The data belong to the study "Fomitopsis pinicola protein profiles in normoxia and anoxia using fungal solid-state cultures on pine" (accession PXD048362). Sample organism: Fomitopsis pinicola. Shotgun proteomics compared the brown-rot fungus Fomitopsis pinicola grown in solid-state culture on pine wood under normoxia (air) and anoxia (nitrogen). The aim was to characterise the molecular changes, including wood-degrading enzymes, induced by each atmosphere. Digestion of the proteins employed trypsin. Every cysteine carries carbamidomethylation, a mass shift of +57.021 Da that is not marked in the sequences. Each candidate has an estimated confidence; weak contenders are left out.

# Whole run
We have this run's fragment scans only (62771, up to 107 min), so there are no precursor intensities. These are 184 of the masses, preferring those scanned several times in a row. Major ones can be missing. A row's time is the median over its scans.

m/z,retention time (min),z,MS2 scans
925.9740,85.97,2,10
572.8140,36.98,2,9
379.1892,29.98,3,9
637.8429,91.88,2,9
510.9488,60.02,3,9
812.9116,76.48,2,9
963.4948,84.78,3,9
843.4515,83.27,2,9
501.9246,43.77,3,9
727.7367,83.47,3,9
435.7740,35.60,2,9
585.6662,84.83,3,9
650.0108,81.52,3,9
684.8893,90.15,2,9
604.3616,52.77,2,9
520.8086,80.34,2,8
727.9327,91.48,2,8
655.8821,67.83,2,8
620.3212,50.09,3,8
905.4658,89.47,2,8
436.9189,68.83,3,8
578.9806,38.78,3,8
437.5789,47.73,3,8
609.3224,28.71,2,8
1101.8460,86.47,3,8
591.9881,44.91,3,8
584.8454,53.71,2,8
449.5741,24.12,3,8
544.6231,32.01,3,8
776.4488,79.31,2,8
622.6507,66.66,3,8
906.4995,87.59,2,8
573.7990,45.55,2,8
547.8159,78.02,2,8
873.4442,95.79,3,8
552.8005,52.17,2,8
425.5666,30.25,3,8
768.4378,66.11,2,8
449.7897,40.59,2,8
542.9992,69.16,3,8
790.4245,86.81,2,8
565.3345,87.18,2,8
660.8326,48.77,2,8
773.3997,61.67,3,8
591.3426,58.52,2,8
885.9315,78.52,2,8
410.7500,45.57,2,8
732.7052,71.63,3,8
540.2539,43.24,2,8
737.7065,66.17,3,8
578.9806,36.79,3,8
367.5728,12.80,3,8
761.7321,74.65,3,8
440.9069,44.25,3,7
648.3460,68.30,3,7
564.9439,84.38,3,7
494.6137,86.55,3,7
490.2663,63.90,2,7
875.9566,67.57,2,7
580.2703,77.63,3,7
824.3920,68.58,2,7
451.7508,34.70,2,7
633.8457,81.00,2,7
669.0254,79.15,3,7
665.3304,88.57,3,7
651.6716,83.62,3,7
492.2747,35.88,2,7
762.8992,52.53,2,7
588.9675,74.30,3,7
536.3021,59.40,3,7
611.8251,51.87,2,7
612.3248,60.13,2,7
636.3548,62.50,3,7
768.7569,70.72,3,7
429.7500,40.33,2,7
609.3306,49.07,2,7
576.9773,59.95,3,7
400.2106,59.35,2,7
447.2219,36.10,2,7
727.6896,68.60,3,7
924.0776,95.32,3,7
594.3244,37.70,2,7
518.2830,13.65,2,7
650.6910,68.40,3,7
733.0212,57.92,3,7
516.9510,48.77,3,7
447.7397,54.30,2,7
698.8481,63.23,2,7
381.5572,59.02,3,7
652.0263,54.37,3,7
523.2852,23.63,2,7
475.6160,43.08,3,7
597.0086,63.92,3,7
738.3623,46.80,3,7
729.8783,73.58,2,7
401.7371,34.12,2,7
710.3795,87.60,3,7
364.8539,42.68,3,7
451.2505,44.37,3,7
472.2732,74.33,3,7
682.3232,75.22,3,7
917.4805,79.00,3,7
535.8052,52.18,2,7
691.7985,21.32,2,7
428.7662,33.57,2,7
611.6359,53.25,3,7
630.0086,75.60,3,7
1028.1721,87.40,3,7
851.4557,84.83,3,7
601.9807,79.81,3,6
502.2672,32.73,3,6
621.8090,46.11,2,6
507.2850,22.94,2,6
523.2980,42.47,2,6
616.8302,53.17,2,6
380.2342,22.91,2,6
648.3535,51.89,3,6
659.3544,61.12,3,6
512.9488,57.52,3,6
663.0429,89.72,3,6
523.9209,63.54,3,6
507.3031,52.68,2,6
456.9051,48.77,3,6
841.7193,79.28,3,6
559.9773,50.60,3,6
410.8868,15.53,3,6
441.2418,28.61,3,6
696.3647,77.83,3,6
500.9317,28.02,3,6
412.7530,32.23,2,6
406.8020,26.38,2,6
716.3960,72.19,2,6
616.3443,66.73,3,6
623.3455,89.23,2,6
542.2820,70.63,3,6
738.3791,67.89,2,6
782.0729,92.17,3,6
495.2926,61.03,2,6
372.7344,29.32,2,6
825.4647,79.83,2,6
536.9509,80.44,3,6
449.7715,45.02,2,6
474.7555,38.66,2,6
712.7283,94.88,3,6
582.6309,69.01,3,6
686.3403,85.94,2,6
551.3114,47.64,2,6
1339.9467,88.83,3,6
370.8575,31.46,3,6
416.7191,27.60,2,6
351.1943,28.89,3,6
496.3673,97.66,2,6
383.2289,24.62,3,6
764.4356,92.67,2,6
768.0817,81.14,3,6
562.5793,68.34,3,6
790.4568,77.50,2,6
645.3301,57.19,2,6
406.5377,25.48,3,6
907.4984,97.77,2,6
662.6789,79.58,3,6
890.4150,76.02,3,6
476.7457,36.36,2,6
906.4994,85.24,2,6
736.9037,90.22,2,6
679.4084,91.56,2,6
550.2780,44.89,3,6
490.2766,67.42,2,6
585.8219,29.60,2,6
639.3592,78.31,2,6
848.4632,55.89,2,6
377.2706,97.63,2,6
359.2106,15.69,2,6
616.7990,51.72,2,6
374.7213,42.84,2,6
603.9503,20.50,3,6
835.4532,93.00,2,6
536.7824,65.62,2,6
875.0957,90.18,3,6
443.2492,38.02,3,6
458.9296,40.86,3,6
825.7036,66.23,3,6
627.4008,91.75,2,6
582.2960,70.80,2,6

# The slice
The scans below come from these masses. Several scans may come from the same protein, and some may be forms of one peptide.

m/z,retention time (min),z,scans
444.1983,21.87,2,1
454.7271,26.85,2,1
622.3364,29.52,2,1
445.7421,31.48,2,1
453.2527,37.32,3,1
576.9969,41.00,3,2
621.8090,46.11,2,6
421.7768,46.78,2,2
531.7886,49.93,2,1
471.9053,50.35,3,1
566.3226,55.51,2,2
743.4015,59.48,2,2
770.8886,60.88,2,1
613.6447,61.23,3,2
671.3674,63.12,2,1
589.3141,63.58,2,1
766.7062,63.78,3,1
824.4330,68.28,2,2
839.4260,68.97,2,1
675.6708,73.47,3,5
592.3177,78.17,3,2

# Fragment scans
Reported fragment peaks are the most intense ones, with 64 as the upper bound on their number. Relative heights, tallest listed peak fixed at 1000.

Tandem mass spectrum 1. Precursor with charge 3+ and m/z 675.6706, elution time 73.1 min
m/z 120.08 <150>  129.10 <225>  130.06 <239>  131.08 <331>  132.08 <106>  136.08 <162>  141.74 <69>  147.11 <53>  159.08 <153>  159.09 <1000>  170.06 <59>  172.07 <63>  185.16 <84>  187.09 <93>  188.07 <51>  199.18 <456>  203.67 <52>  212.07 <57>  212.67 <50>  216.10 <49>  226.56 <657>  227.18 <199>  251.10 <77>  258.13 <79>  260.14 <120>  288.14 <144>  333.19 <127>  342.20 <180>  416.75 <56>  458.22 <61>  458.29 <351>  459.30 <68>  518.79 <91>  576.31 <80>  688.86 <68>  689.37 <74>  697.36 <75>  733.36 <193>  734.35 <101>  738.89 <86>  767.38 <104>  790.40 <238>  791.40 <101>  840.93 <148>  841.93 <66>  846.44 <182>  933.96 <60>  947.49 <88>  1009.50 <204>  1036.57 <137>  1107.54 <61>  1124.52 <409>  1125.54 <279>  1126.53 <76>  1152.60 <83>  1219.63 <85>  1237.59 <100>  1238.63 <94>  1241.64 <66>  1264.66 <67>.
Fragment ions: y2 +KW 333.19, y6 767.38, y8 +LR 1036.57, y8²⁺ 518.79, y10 +LD 1264.66, y11²⁺ +E 697.36, y12²⁺ +W 790.40, y13²⁺ +T 840.93, y14²⁺ +W 933.96, b2 +SA 159.08, y1-H2O 187.09, y11-NH3²⁺ 688.86, a2 131.08, imm(W) 159.09
Match: SAWTWELDLRPAHEKW [high, 99%]
Likely also present: ILDYICDPLTK, charge 2, m/z 675.85; its peaks: y1 147.11, b2 227.18, b3 342.20, y4 458.29, y6 733.36, y7 846.44, y8 1009.50

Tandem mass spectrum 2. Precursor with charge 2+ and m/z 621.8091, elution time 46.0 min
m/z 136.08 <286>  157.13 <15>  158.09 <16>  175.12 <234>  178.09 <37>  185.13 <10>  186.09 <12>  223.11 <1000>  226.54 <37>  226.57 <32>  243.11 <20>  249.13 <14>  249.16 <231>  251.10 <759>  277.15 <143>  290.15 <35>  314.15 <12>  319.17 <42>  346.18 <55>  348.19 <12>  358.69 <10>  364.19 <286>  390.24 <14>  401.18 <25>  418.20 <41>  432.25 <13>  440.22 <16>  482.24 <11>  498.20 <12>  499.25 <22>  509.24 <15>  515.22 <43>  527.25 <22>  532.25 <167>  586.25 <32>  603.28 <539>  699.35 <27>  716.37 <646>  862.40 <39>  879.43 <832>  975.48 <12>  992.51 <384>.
Fragment ions: y1 +R 175.12, y2 +D 290.15, y3 +Q 418.20, y4 +N 532.25, y5 +A 603.28, y6 +L 716.37, y6²⁺ 358.69, y7 +Y 879.43, y7²⁺ 440.22, y8 +L 992.51, b2 +SY 251.10, b3 +L 364.19, b4 +Y 527.25, y1-NH3 158.09, y3-NH3 401.18, y4-NH3 515.22, y5-NH3 586.25, y6-NH3 699.35, y7-NH3 862.40, y8-NH3 975.48, b3-H2O 346.18, b4-H2O 509.24, a2 223.11, a4 499.25, int LA-CO 157.13, int LA 185.13, int AN 186.09, int NQ 243.11, int YL-CO 249.16, int YL 277.15, int ANQ 314.15, int YLA 348.19, int LYL 390.24, imm(Y) 136.08
Match: SYLYLANQDR [high, 99%]

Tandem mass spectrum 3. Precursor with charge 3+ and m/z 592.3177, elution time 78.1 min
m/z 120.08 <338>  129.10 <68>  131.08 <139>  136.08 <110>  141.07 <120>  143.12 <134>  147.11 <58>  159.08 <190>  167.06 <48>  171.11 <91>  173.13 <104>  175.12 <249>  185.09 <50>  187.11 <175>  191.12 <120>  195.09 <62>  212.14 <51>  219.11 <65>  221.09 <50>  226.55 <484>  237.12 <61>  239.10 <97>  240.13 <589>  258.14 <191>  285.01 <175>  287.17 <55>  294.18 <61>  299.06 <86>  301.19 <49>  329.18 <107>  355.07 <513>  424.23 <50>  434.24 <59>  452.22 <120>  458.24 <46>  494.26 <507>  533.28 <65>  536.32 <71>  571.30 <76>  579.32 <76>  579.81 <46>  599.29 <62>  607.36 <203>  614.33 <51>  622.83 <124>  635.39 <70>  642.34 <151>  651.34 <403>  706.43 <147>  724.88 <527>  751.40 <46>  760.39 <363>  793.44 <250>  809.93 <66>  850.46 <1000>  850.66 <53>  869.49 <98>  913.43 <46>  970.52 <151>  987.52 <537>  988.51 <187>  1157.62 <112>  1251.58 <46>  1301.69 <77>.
Fragment ions: no ion series assigned
Match: unidentified

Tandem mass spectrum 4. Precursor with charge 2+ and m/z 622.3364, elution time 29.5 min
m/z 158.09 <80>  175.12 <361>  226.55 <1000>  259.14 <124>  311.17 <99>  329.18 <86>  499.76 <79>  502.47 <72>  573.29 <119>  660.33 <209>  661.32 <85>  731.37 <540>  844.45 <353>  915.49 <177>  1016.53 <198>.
Fragment ions: y1 +R 175.12, y5 573.29, y6 +S 660.33, y7 +A 731.37, y8 +L 844.45, y9 +A 915.49, y10 +T 1016.53, b3 +INT 329.18, y1-NH3 158.09, y2-NH3 259.14, y10-H2O²⁺ 499.76, b3-H2O 311.17
Match: INTALASPEATR [high, 99%]

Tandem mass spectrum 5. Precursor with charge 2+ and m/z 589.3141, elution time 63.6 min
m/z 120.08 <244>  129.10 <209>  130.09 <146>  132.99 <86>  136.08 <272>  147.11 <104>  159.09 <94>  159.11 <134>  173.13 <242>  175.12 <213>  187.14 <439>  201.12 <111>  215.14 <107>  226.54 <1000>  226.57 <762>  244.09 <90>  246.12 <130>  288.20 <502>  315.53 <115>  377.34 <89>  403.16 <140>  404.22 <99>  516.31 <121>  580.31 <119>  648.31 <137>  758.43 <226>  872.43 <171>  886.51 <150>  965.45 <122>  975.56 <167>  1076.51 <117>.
Fragment ions: y1 +R 175.12, y2 +L 288.20, y4 +ID 516.31, b3-NH3 403.16, precursor-H2O²⁺ 580.31, imm(Y) 136.08
Match: QYQLEIDLR [fairly high, 95%]

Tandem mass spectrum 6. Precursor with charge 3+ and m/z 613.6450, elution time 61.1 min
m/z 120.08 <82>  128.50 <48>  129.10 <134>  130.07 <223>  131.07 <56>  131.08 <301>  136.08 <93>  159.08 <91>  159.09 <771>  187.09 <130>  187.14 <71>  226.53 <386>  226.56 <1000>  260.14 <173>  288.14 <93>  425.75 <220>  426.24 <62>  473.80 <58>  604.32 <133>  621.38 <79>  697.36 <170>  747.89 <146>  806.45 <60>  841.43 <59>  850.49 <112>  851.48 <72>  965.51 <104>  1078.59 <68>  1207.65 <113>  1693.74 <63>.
Relative to scan 1, the neutral mass is about 186.08 Da lighter. Shared peaks include that scan's b2. Shifted by that mass, divided by the ion's charge: that scan's y8 to 850.49 (y7 here), y8²⁺ to 425.75 (y7²⁺ here), y10 to 1078.59 (y9 here), y11²⁺ to 604.32 (y10²⁺ here), y12²⁺ to 697.36 (y11²⁺ here).
Fragment ions: y7 850.49, y7²⁺ 425.75, y8 +D 965.51, y9 +L 1078.59, y10 +E 1207.65, y10²⁺ 604.32, y11²⁺ +W 697.36, y12²⁺ +T 747.89, b2 +SA 159.08, y1-H2O 129.10, a2 131.08, int WT-CO 260.14, int WT 288.14, imm(W) 159.09
Match: SAWTWELDLRPAHEK [high, 99%]

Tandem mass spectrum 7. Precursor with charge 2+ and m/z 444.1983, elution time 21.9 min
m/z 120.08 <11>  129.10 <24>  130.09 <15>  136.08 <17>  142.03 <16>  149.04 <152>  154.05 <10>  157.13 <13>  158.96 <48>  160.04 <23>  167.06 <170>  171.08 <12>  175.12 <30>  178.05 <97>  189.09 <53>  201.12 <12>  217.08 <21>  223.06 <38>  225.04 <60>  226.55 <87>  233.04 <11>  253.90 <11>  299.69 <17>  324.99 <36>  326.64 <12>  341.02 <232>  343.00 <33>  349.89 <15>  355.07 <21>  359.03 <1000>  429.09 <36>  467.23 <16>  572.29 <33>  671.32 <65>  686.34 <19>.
Fragment ions: y1 +R 175.12, y3 +YE 467.23, y5 +GF 671.32, b2 +SE 217.08, a2 189.09, imm(F) 120.08, imm(Y) 136.08
Match: SEGFYER [medium, 80%]; else other [very low, 20%]

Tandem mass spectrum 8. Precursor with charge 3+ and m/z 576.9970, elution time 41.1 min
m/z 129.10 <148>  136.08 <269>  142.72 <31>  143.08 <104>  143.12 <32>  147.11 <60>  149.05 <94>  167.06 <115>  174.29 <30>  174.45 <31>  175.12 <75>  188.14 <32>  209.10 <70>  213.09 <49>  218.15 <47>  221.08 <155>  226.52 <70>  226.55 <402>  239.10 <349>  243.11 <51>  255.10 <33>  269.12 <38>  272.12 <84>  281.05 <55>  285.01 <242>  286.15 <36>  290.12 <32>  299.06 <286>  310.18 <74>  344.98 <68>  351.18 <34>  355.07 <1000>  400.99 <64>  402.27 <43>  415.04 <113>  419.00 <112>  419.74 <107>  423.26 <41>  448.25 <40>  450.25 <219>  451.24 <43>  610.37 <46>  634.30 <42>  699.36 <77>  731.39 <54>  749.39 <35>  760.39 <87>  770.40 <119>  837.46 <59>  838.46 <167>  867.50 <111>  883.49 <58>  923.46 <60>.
Fragment ions: y1 +K 147.11, y2 +A 218.15, y4 +LA 402.27, y6 +HA 610.37, y9 +SAV 867.50, b2 +HA 209.10, b4 +AA 351.18, b5 +V 450.25, b8 +PTT 749.39, y1-H2O 129.10, b8-H2O 731.39
Match: HAAAVPTTISAVHALAAK [fairly high, 90%]

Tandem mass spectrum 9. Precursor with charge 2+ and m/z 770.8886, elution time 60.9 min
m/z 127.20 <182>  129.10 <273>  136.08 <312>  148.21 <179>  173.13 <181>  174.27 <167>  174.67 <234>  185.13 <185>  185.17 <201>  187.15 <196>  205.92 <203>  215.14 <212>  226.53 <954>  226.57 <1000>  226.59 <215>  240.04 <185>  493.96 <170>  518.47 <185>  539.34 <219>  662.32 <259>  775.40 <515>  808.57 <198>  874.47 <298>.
Fragment ions: y6 662.32, y7 +L 775.40, y8 +V 874.47, b2 +IT 215.14, y1-H2O 129.10, a2 187.15
Match: ITSSFMVLTNDGQK [fairly high, 90%]

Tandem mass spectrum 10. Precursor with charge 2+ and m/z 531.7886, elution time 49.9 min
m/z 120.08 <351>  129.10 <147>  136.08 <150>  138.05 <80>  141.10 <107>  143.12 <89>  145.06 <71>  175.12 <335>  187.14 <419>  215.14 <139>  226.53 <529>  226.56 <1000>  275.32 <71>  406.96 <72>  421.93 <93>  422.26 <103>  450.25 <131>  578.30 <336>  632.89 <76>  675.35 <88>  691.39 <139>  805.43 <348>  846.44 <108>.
Fragment ions: y1 +R 175.12, y3 +QF 450.25, y4 +Q 578.30, y5 +L 691.39, y6 +N 805.43, b2 +SG 145.06, imm(F) 120.08
Match: SGLNLQQFR [high, 99%]

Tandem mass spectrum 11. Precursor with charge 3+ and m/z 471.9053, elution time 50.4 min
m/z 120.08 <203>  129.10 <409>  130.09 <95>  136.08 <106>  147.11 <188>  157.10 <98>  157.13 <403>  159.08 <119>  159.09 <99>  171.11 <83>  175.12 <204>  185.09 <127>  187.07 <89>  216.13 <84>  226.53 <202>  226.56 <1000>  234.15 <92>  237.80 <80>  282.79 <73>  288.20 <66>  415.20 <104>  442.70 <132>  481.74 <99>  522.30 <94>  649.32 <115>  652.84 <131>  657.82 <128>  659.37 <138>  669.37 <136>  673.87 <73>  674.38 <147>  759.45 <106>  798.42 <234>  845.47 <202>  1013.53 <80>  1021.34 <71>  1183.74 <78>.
Fragment ions: y1 +R 175.12, y2 +I 288.20, y4 +FS 522.30, y5 +F 669.37, y6 +E 798.42, y8 +SK 1013.53, y11²⁺ +GED 657.82, b2 +VG 157.10, y11-NH3²⁺ 649.32, a2 129.10, imm(F) 120.08
Match: VGEDSKEFFSIR [high, 99%]

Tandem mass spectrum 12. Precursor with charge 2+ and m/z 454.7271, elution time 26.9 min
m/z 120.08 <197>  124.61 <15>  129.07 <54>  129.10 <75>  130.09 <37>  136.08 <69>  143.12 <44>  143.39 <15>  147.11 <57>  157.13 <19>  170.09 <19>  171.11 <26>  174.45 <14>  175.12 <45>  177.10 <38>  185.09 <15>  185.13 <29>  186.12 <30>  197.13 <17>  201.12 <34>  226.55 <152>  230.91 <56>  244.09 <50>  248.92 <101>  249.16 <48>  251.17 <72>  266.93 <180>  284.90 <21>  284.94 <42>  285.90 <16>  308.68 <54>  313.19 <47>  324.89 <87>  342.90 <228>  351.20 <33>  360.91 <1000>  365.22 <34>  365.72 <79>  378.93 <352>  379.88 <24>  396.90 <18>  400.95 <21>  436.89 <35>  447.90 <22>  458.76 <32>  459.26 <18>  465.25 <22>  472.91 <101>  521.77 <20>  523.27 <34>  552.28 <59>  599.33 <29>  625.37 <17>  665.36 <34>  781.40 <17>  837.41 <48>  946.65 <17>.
Fragment ions: y1 +K 147.11, y3 +FG 351.20, y4 +N 465.25, y5 +S 552.28, y6 +L 665.36, y8 +GD 837.41, b2 +AG 129.07, b3 +D 244.09, y1-H2O 129.10, y1-NH3 130.09, y2-H2O 186.12, imm(F) 120.08
Match: AGDLSNFGK [fairly high, 90%]

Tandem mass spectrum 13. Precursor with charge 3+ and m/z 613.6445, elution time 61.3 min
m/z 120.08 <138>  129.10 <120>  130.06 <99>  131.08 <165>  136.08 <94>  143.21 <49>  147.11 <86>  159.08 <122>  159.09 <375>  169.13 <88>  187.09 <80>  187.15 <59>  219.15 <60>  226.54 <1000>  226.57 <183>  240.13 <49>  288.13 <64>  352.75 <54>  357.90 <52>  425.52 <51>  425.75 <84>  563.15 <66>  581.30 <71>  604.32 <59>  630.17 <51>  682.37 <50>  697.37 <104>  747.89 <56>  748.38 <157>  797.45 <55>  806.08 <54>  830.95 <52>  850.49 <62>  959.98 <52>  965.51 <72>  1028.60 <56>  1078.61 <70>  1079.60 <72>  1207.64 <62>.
Same precursor as scan 6 and at about the same time. The peaks in common include that scan's y7, y7²⁺, y8, y9, y10, y10²⁺, y11²⁺ and y12²⁺.
Fragment ions: y1 +K 147.11, y5 581.30, y7 +LR 850.49, y7²⁺ 425.75, y8 +D 965.51, y9 +L 1078.61, y10 +E 1207.64, y10²⁺ 604.32, y11²⁺ +W 697.37, y12²⁺ +T 747.89, b2 +SA 159.08, y1-H2O 129.10, a2 131.08, imm(W) 159.09
Match: SAWTWELDLRPAHEK [high, 99%]

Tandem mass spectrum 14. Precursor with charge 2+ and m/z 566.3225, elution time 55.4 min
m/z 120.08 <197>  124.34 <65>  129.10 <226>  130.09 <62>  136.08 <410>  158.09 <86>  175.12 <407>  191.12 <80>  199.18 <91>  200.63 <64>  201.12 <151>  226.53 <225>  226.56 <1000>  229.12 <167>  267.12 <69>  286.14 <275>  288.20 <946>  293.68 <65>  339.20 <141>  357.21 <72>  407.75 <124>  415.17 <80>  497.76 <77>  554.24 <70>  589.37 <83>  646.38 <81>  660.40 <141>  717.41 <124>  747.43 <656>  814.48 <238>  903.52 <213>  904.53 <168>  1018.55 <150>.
Fragment ions: y1 +R 175.12, y2 +I 288.20, y5 +TSL 589.37, y6 +A 660.40, y7 +S 747.43, y9 +GV 903.52, y10 +D 1018.55, b2 +LD 229.12, b3 +G 286.14, y1-NH3 158.09, a2 201.12
Match: LDGVSATSLIR [high, 99%]

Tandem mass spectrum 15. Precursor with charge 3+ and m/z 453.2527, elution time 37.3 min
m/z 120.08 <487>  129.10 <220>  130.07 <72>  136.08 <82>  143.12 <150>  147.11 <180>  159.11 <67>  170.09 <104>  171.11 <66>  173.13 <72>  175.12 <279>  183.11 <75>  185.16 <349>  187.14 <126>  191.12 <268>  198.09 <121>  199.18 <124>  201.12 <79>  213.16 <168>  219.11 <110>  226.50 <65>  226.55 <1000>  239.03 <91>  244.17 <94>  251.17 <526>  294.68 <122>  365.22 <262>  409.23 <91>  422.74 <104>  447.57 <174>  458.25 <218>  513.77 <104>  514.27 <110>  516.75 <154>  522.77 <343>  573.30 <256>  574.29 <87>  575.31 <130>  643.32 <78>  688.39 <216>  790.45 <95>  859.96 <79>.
Fragment ions: y1 +R 175.12, y5²⁺ 294.68, y9²⁺ 516.75, y10²⁺ +L 573.30, b2 +VL 213.16, a2 185.16
Match: VLLVDDDAVSRR [fairly high, 90%]

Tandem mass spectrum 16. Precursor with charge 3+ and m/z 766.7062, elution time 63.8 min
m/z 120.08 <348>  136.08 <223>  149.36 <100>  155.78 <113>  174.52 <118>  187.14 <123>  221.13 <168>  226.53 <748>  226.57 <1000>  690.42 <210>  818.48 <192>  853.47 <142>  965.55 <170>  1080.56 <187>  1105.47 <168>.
Fragment ions: y6 690.42, y7 +Q 818.48, y8 +F 965.55, y9 +D 1080.56, b10 1105.47, imm(F) 120.08, imm(Y) 136.08
Match: YDEGRSPGENIDFQTTILSR [fairly high, 90%]

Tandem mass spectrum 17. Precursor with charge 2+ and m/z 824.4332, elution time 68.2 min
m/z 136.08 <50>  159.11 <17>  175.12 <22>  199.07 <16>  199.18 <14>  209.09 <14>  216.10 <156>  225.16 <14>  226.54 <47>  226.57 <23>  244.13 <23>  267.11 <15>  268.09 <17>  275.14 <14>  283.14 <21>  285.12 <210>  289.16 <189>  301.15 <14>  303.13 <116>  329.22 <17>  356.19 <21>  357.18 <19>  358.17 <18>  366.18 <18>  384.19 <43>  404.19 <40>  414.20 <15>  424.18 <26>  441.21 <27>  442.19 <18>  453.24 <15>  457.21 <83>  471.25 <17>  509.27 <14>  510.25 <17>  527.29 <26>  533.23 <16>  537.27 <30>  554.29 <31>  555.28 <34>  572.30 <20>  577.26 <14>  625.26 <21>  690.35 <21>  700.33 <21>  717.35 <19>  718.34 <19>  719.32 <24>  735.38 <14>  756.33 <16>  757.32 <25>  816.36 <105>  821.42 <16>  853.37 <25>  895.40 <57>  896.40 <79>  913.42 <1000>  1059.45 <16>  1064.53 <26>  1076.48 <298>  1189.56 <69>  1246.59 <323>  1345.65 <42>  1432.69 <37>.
Fragment ions: y1 +R 175.12, y7 821.42, y10 +GSV 1064.53, b4 471.25, y5-NH3 554.29, y6-NH3 717.35, b4-H2O 453.24, a2 199.18, imm(Y) 136.08
Match: IIEDLGSVSYPEGIR [fairly high, 90%]
Likely also present: TNSVGLYPPWEDGGR, charge 2, m/z 824.39; its peaks: b2 216.10, y3 289.16, b3 303.13, y4 404.19, y5 533.23, b6 572.30, y7 816.36, y8 913.42, y9 1076.48, y10 1189.56, y11 1246.59, y12 1345.65, y13 1432.69

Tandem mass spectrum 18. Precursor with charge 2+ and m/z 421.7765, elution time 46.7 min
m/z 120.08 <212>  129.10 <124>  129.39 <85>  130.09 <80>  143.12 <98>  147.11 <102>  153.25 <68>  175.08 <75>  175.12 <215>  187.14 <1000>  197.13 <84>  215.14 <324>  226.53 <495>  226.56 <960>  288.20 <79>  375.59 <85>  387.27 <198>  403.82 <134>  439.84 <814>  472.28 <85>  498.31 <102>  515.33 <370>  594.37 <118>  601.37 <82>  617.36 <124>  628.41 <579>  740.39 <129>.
Fragment ions: y1 +R 175.12, y2 +I 288.20, y3 +V 387.27, y4 +Q 515.33, y5 +I 628.41, b2 +TL 215.14, b2-H2O 197.13, a2 187.14
Match: TLIQVIR [high, 98%]

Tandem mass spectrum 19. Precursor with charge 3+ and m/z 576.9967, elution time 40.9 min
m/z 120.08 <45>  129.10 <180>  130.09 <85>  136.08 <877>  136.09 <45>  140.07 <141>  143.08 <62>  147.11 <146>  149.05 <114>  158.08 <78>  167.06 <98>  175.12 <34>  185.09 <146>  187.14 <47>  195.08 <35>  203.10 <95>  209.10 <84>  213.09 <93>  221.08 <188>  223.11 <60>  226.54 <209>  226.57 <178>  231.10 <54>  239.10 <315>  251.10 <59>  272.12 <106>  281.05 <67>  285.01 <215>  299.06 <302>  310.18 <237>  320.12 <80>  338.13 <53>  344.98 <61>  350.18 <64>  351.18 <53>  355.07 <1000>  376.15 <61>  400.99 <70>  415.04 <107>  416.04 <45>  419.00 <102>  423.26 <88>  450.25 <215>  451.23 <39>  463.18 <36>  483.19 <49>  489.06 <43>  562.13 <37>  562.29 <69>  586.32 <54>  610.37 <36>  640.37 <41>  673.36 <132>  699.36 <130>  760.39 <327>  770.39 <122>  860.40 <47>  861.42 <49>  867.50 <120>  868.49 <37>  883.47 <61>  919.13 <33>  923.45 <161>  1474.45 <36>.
The same precursor as scan 8 and at about the same time. Recurring here: that scan's b2, b4, b5, y1, y6 and y9.
Fragment ions: y1 +K 147.11, y6 610.37, y9 +SAV 867.50, y13²⁺ 640.37, b2 +HA 209.10, b4 +AA 351.18, b5 +V 450.25, y1-H2O 129.10, y1-NH3 130.09
Match: HAAAVPTTISAVHALAAK [fairly high, 90%]

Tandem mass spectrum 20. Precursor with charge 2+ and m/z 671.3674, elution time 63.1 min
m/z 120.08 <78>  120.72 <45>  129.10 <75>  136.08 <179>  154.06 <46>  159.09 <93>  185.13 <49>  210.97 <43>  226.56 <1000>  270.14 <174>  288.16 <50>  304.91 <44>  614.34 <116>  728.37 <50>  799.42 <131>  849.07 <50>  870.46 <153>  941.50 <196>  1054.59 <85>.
Fragment ions: y7 799.42, y8 +A 870.46, y9 +A 941.50, y10 +L 1054.59, b3 +TSV 288.16, b3-H2O 270.14, imm(W) 159.09
Match: TSVLAAANPVWGR [fairly high, 90%]

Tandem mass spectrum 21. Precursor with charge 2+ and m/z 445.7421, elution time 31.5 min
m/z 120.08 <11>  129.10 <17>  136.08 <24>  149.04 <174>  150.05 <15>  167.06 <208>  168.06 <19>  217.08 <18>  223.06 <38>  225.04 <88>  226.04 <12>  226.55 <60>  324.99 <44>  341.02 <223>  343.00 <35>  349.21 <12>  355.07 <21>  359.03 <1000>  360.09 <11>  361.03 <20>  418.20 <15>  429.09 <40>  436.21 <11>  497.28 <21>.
Fragment ions: no ion series assigned
Match: LQMLTER [low, 60%]; else other [low, 40%]

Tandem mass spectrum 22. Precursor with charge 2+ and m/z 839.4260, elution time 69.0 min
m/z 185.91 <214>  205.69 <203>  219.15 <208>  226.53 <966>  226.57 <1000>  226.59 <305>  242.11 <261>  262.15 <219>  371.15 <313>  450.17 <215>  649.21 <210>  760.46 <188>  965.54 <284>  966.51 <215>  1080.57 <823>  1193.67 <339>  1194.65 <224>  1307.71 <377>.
Fragment ions: y2 +SR 262.15, y8 965.54, y9 +D 1080.57, y10 +I 1193.67, y11 +N 1307.71, b3 +SPG 242.11, b4 +E 371.15
Match: SPGENIDFQTTILSR [fairly high, 90%]

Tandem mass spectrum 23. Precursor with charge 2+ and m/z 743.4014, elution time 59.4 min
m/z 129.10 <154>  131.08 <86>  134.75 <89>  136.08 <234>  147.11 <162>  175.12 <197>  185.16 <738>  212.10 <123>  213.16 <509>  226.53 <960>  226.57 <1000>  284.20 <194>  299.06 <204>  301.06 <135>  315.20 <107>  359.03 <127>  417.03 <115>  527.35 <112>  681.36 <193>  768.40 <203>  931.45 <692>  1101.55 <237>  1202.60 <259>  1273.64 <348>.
Fragment ions: y1 +K 147.11, y6 681.36, y7 +S 768.40, y8 +Y 931.45, y10 +GI 1101.55, y11 +T 1202.60, y12 +A 1273.64, b2 +VI 213.16, b3 +A 284.20, y1-H2O 129.10, a2 185.16, imm(Y) 136.08
Match: VIATGIYSTFQSAK [high, 99%]

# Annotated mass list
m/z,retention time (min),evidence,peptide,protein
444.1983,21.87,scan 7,SEGFYER (uncertain),"DNA replication licensing factor MCM5 (S8E1N8), if the peptide is right"
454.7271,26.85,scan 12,AGDLSNFGK,MI domain-containing protein (S8E5P2)
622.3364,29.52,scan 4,INTALASPEATR,MI domain-containing protein (S8E5P2)
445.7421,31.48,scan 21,LQMLTER (uncertain),"MI domain-containing protein (S8E5P2), if the peptide is right"
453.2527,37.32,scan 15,VLLVDDDAVSRR,Transcription factor (A0A165QSY0)
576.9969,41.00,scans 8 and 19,HAAAVPTTISAVHALAAK,MI domain-containing protein (S8E5P2)
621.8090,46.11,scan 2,SYLYLANQDR,NAD-binding protein (S8F5J6)
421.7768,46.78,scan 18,TLIQVIR,MI domain-containing protein (S8E5P2)
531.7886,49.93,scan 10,SGLNLQQFR,DNA replication licensing factor MCM5 (S8E1N8)
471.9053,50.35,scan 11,VGEDSKEFFSIR,MI domain-containing protein (S8E5P2)
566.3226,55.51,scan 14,LDGVSATSLIR,Transcription factor (A0A165QSY0)
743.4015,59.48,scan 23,VIATGIYSTFQSAK,DNA replication licensing factor MCM5 (S8E1N8)
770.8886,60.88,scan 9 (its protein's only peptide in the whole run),ITSSFMVLTNDGQK,Uncharacterized protein (S8FJV6) (rests on one peptide)
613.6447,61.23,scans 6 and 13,SAWTWELDLRPAHEK,NAD-binding protein (S8F5J6)
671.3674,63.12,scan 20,TSVLAAANPVWGR,DNA replication licensing factor MCM5 (S8E1N8)
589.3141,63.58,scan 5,QYQLEIDLR,DNA replication licensing factor MCM5 (S8E1N8)
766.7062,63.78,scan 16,YDEGRSPGENIDFQTTILSR,DNA replication licensing factor MCM5 (S8E1N8)
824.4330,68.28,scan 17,IIEDLGSVSYPEGIR,MI domain-containing protein (S8E5P2)
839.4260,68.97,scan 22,SPGENIDFQTTILSR,DNA replication licensing factor MCM5 (S8E1N8)
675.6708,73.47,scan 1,SAWTWELDLRPAHEKW,NAD-binding protein (S8F5J6)
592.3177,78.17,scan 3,unassigned,-

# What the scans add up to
- Scans 1, 2, 6 and 13: 3 peptides of NAD-binding protein (FOMPIDRAFT_1032157, S8F5J6, Fomitopsis schrenkii). These scans cover residues 231-256 of its 256 residues.
- Scans 4, 8, 11, 12, 17, 18 and 19: 6 peptides of MI domain-containing protein (FOMPIDRAFT_1146531, S8E5P2, Fomitopsis schrenkii). These scans cover residues 606-617, 647-661, 926-932, 1149-1166, 1216-1224 and 1349-1360 of its 1474 residues. Scan 21 may belong here too.
- Scans 5, 10, 16, 20, 22 and 23: 6 peptides of DNA replication licensing factor MCM5 (FOMPIDRAFT_1147739, S8E1N8, Fomitopsis schrenkii). These scans cover residues 60-68, 132-140, 272-285 and 492-524 of its 748 residues. Scan 7 may belong here too.
- Scans 14 and 15: 2 peptides of Transcription factor (DAEQUDRAFT_244115, A0A165QSY0, Daedalea quercina). These scans cover residues 550-561 and 604-614 of its 782 residues.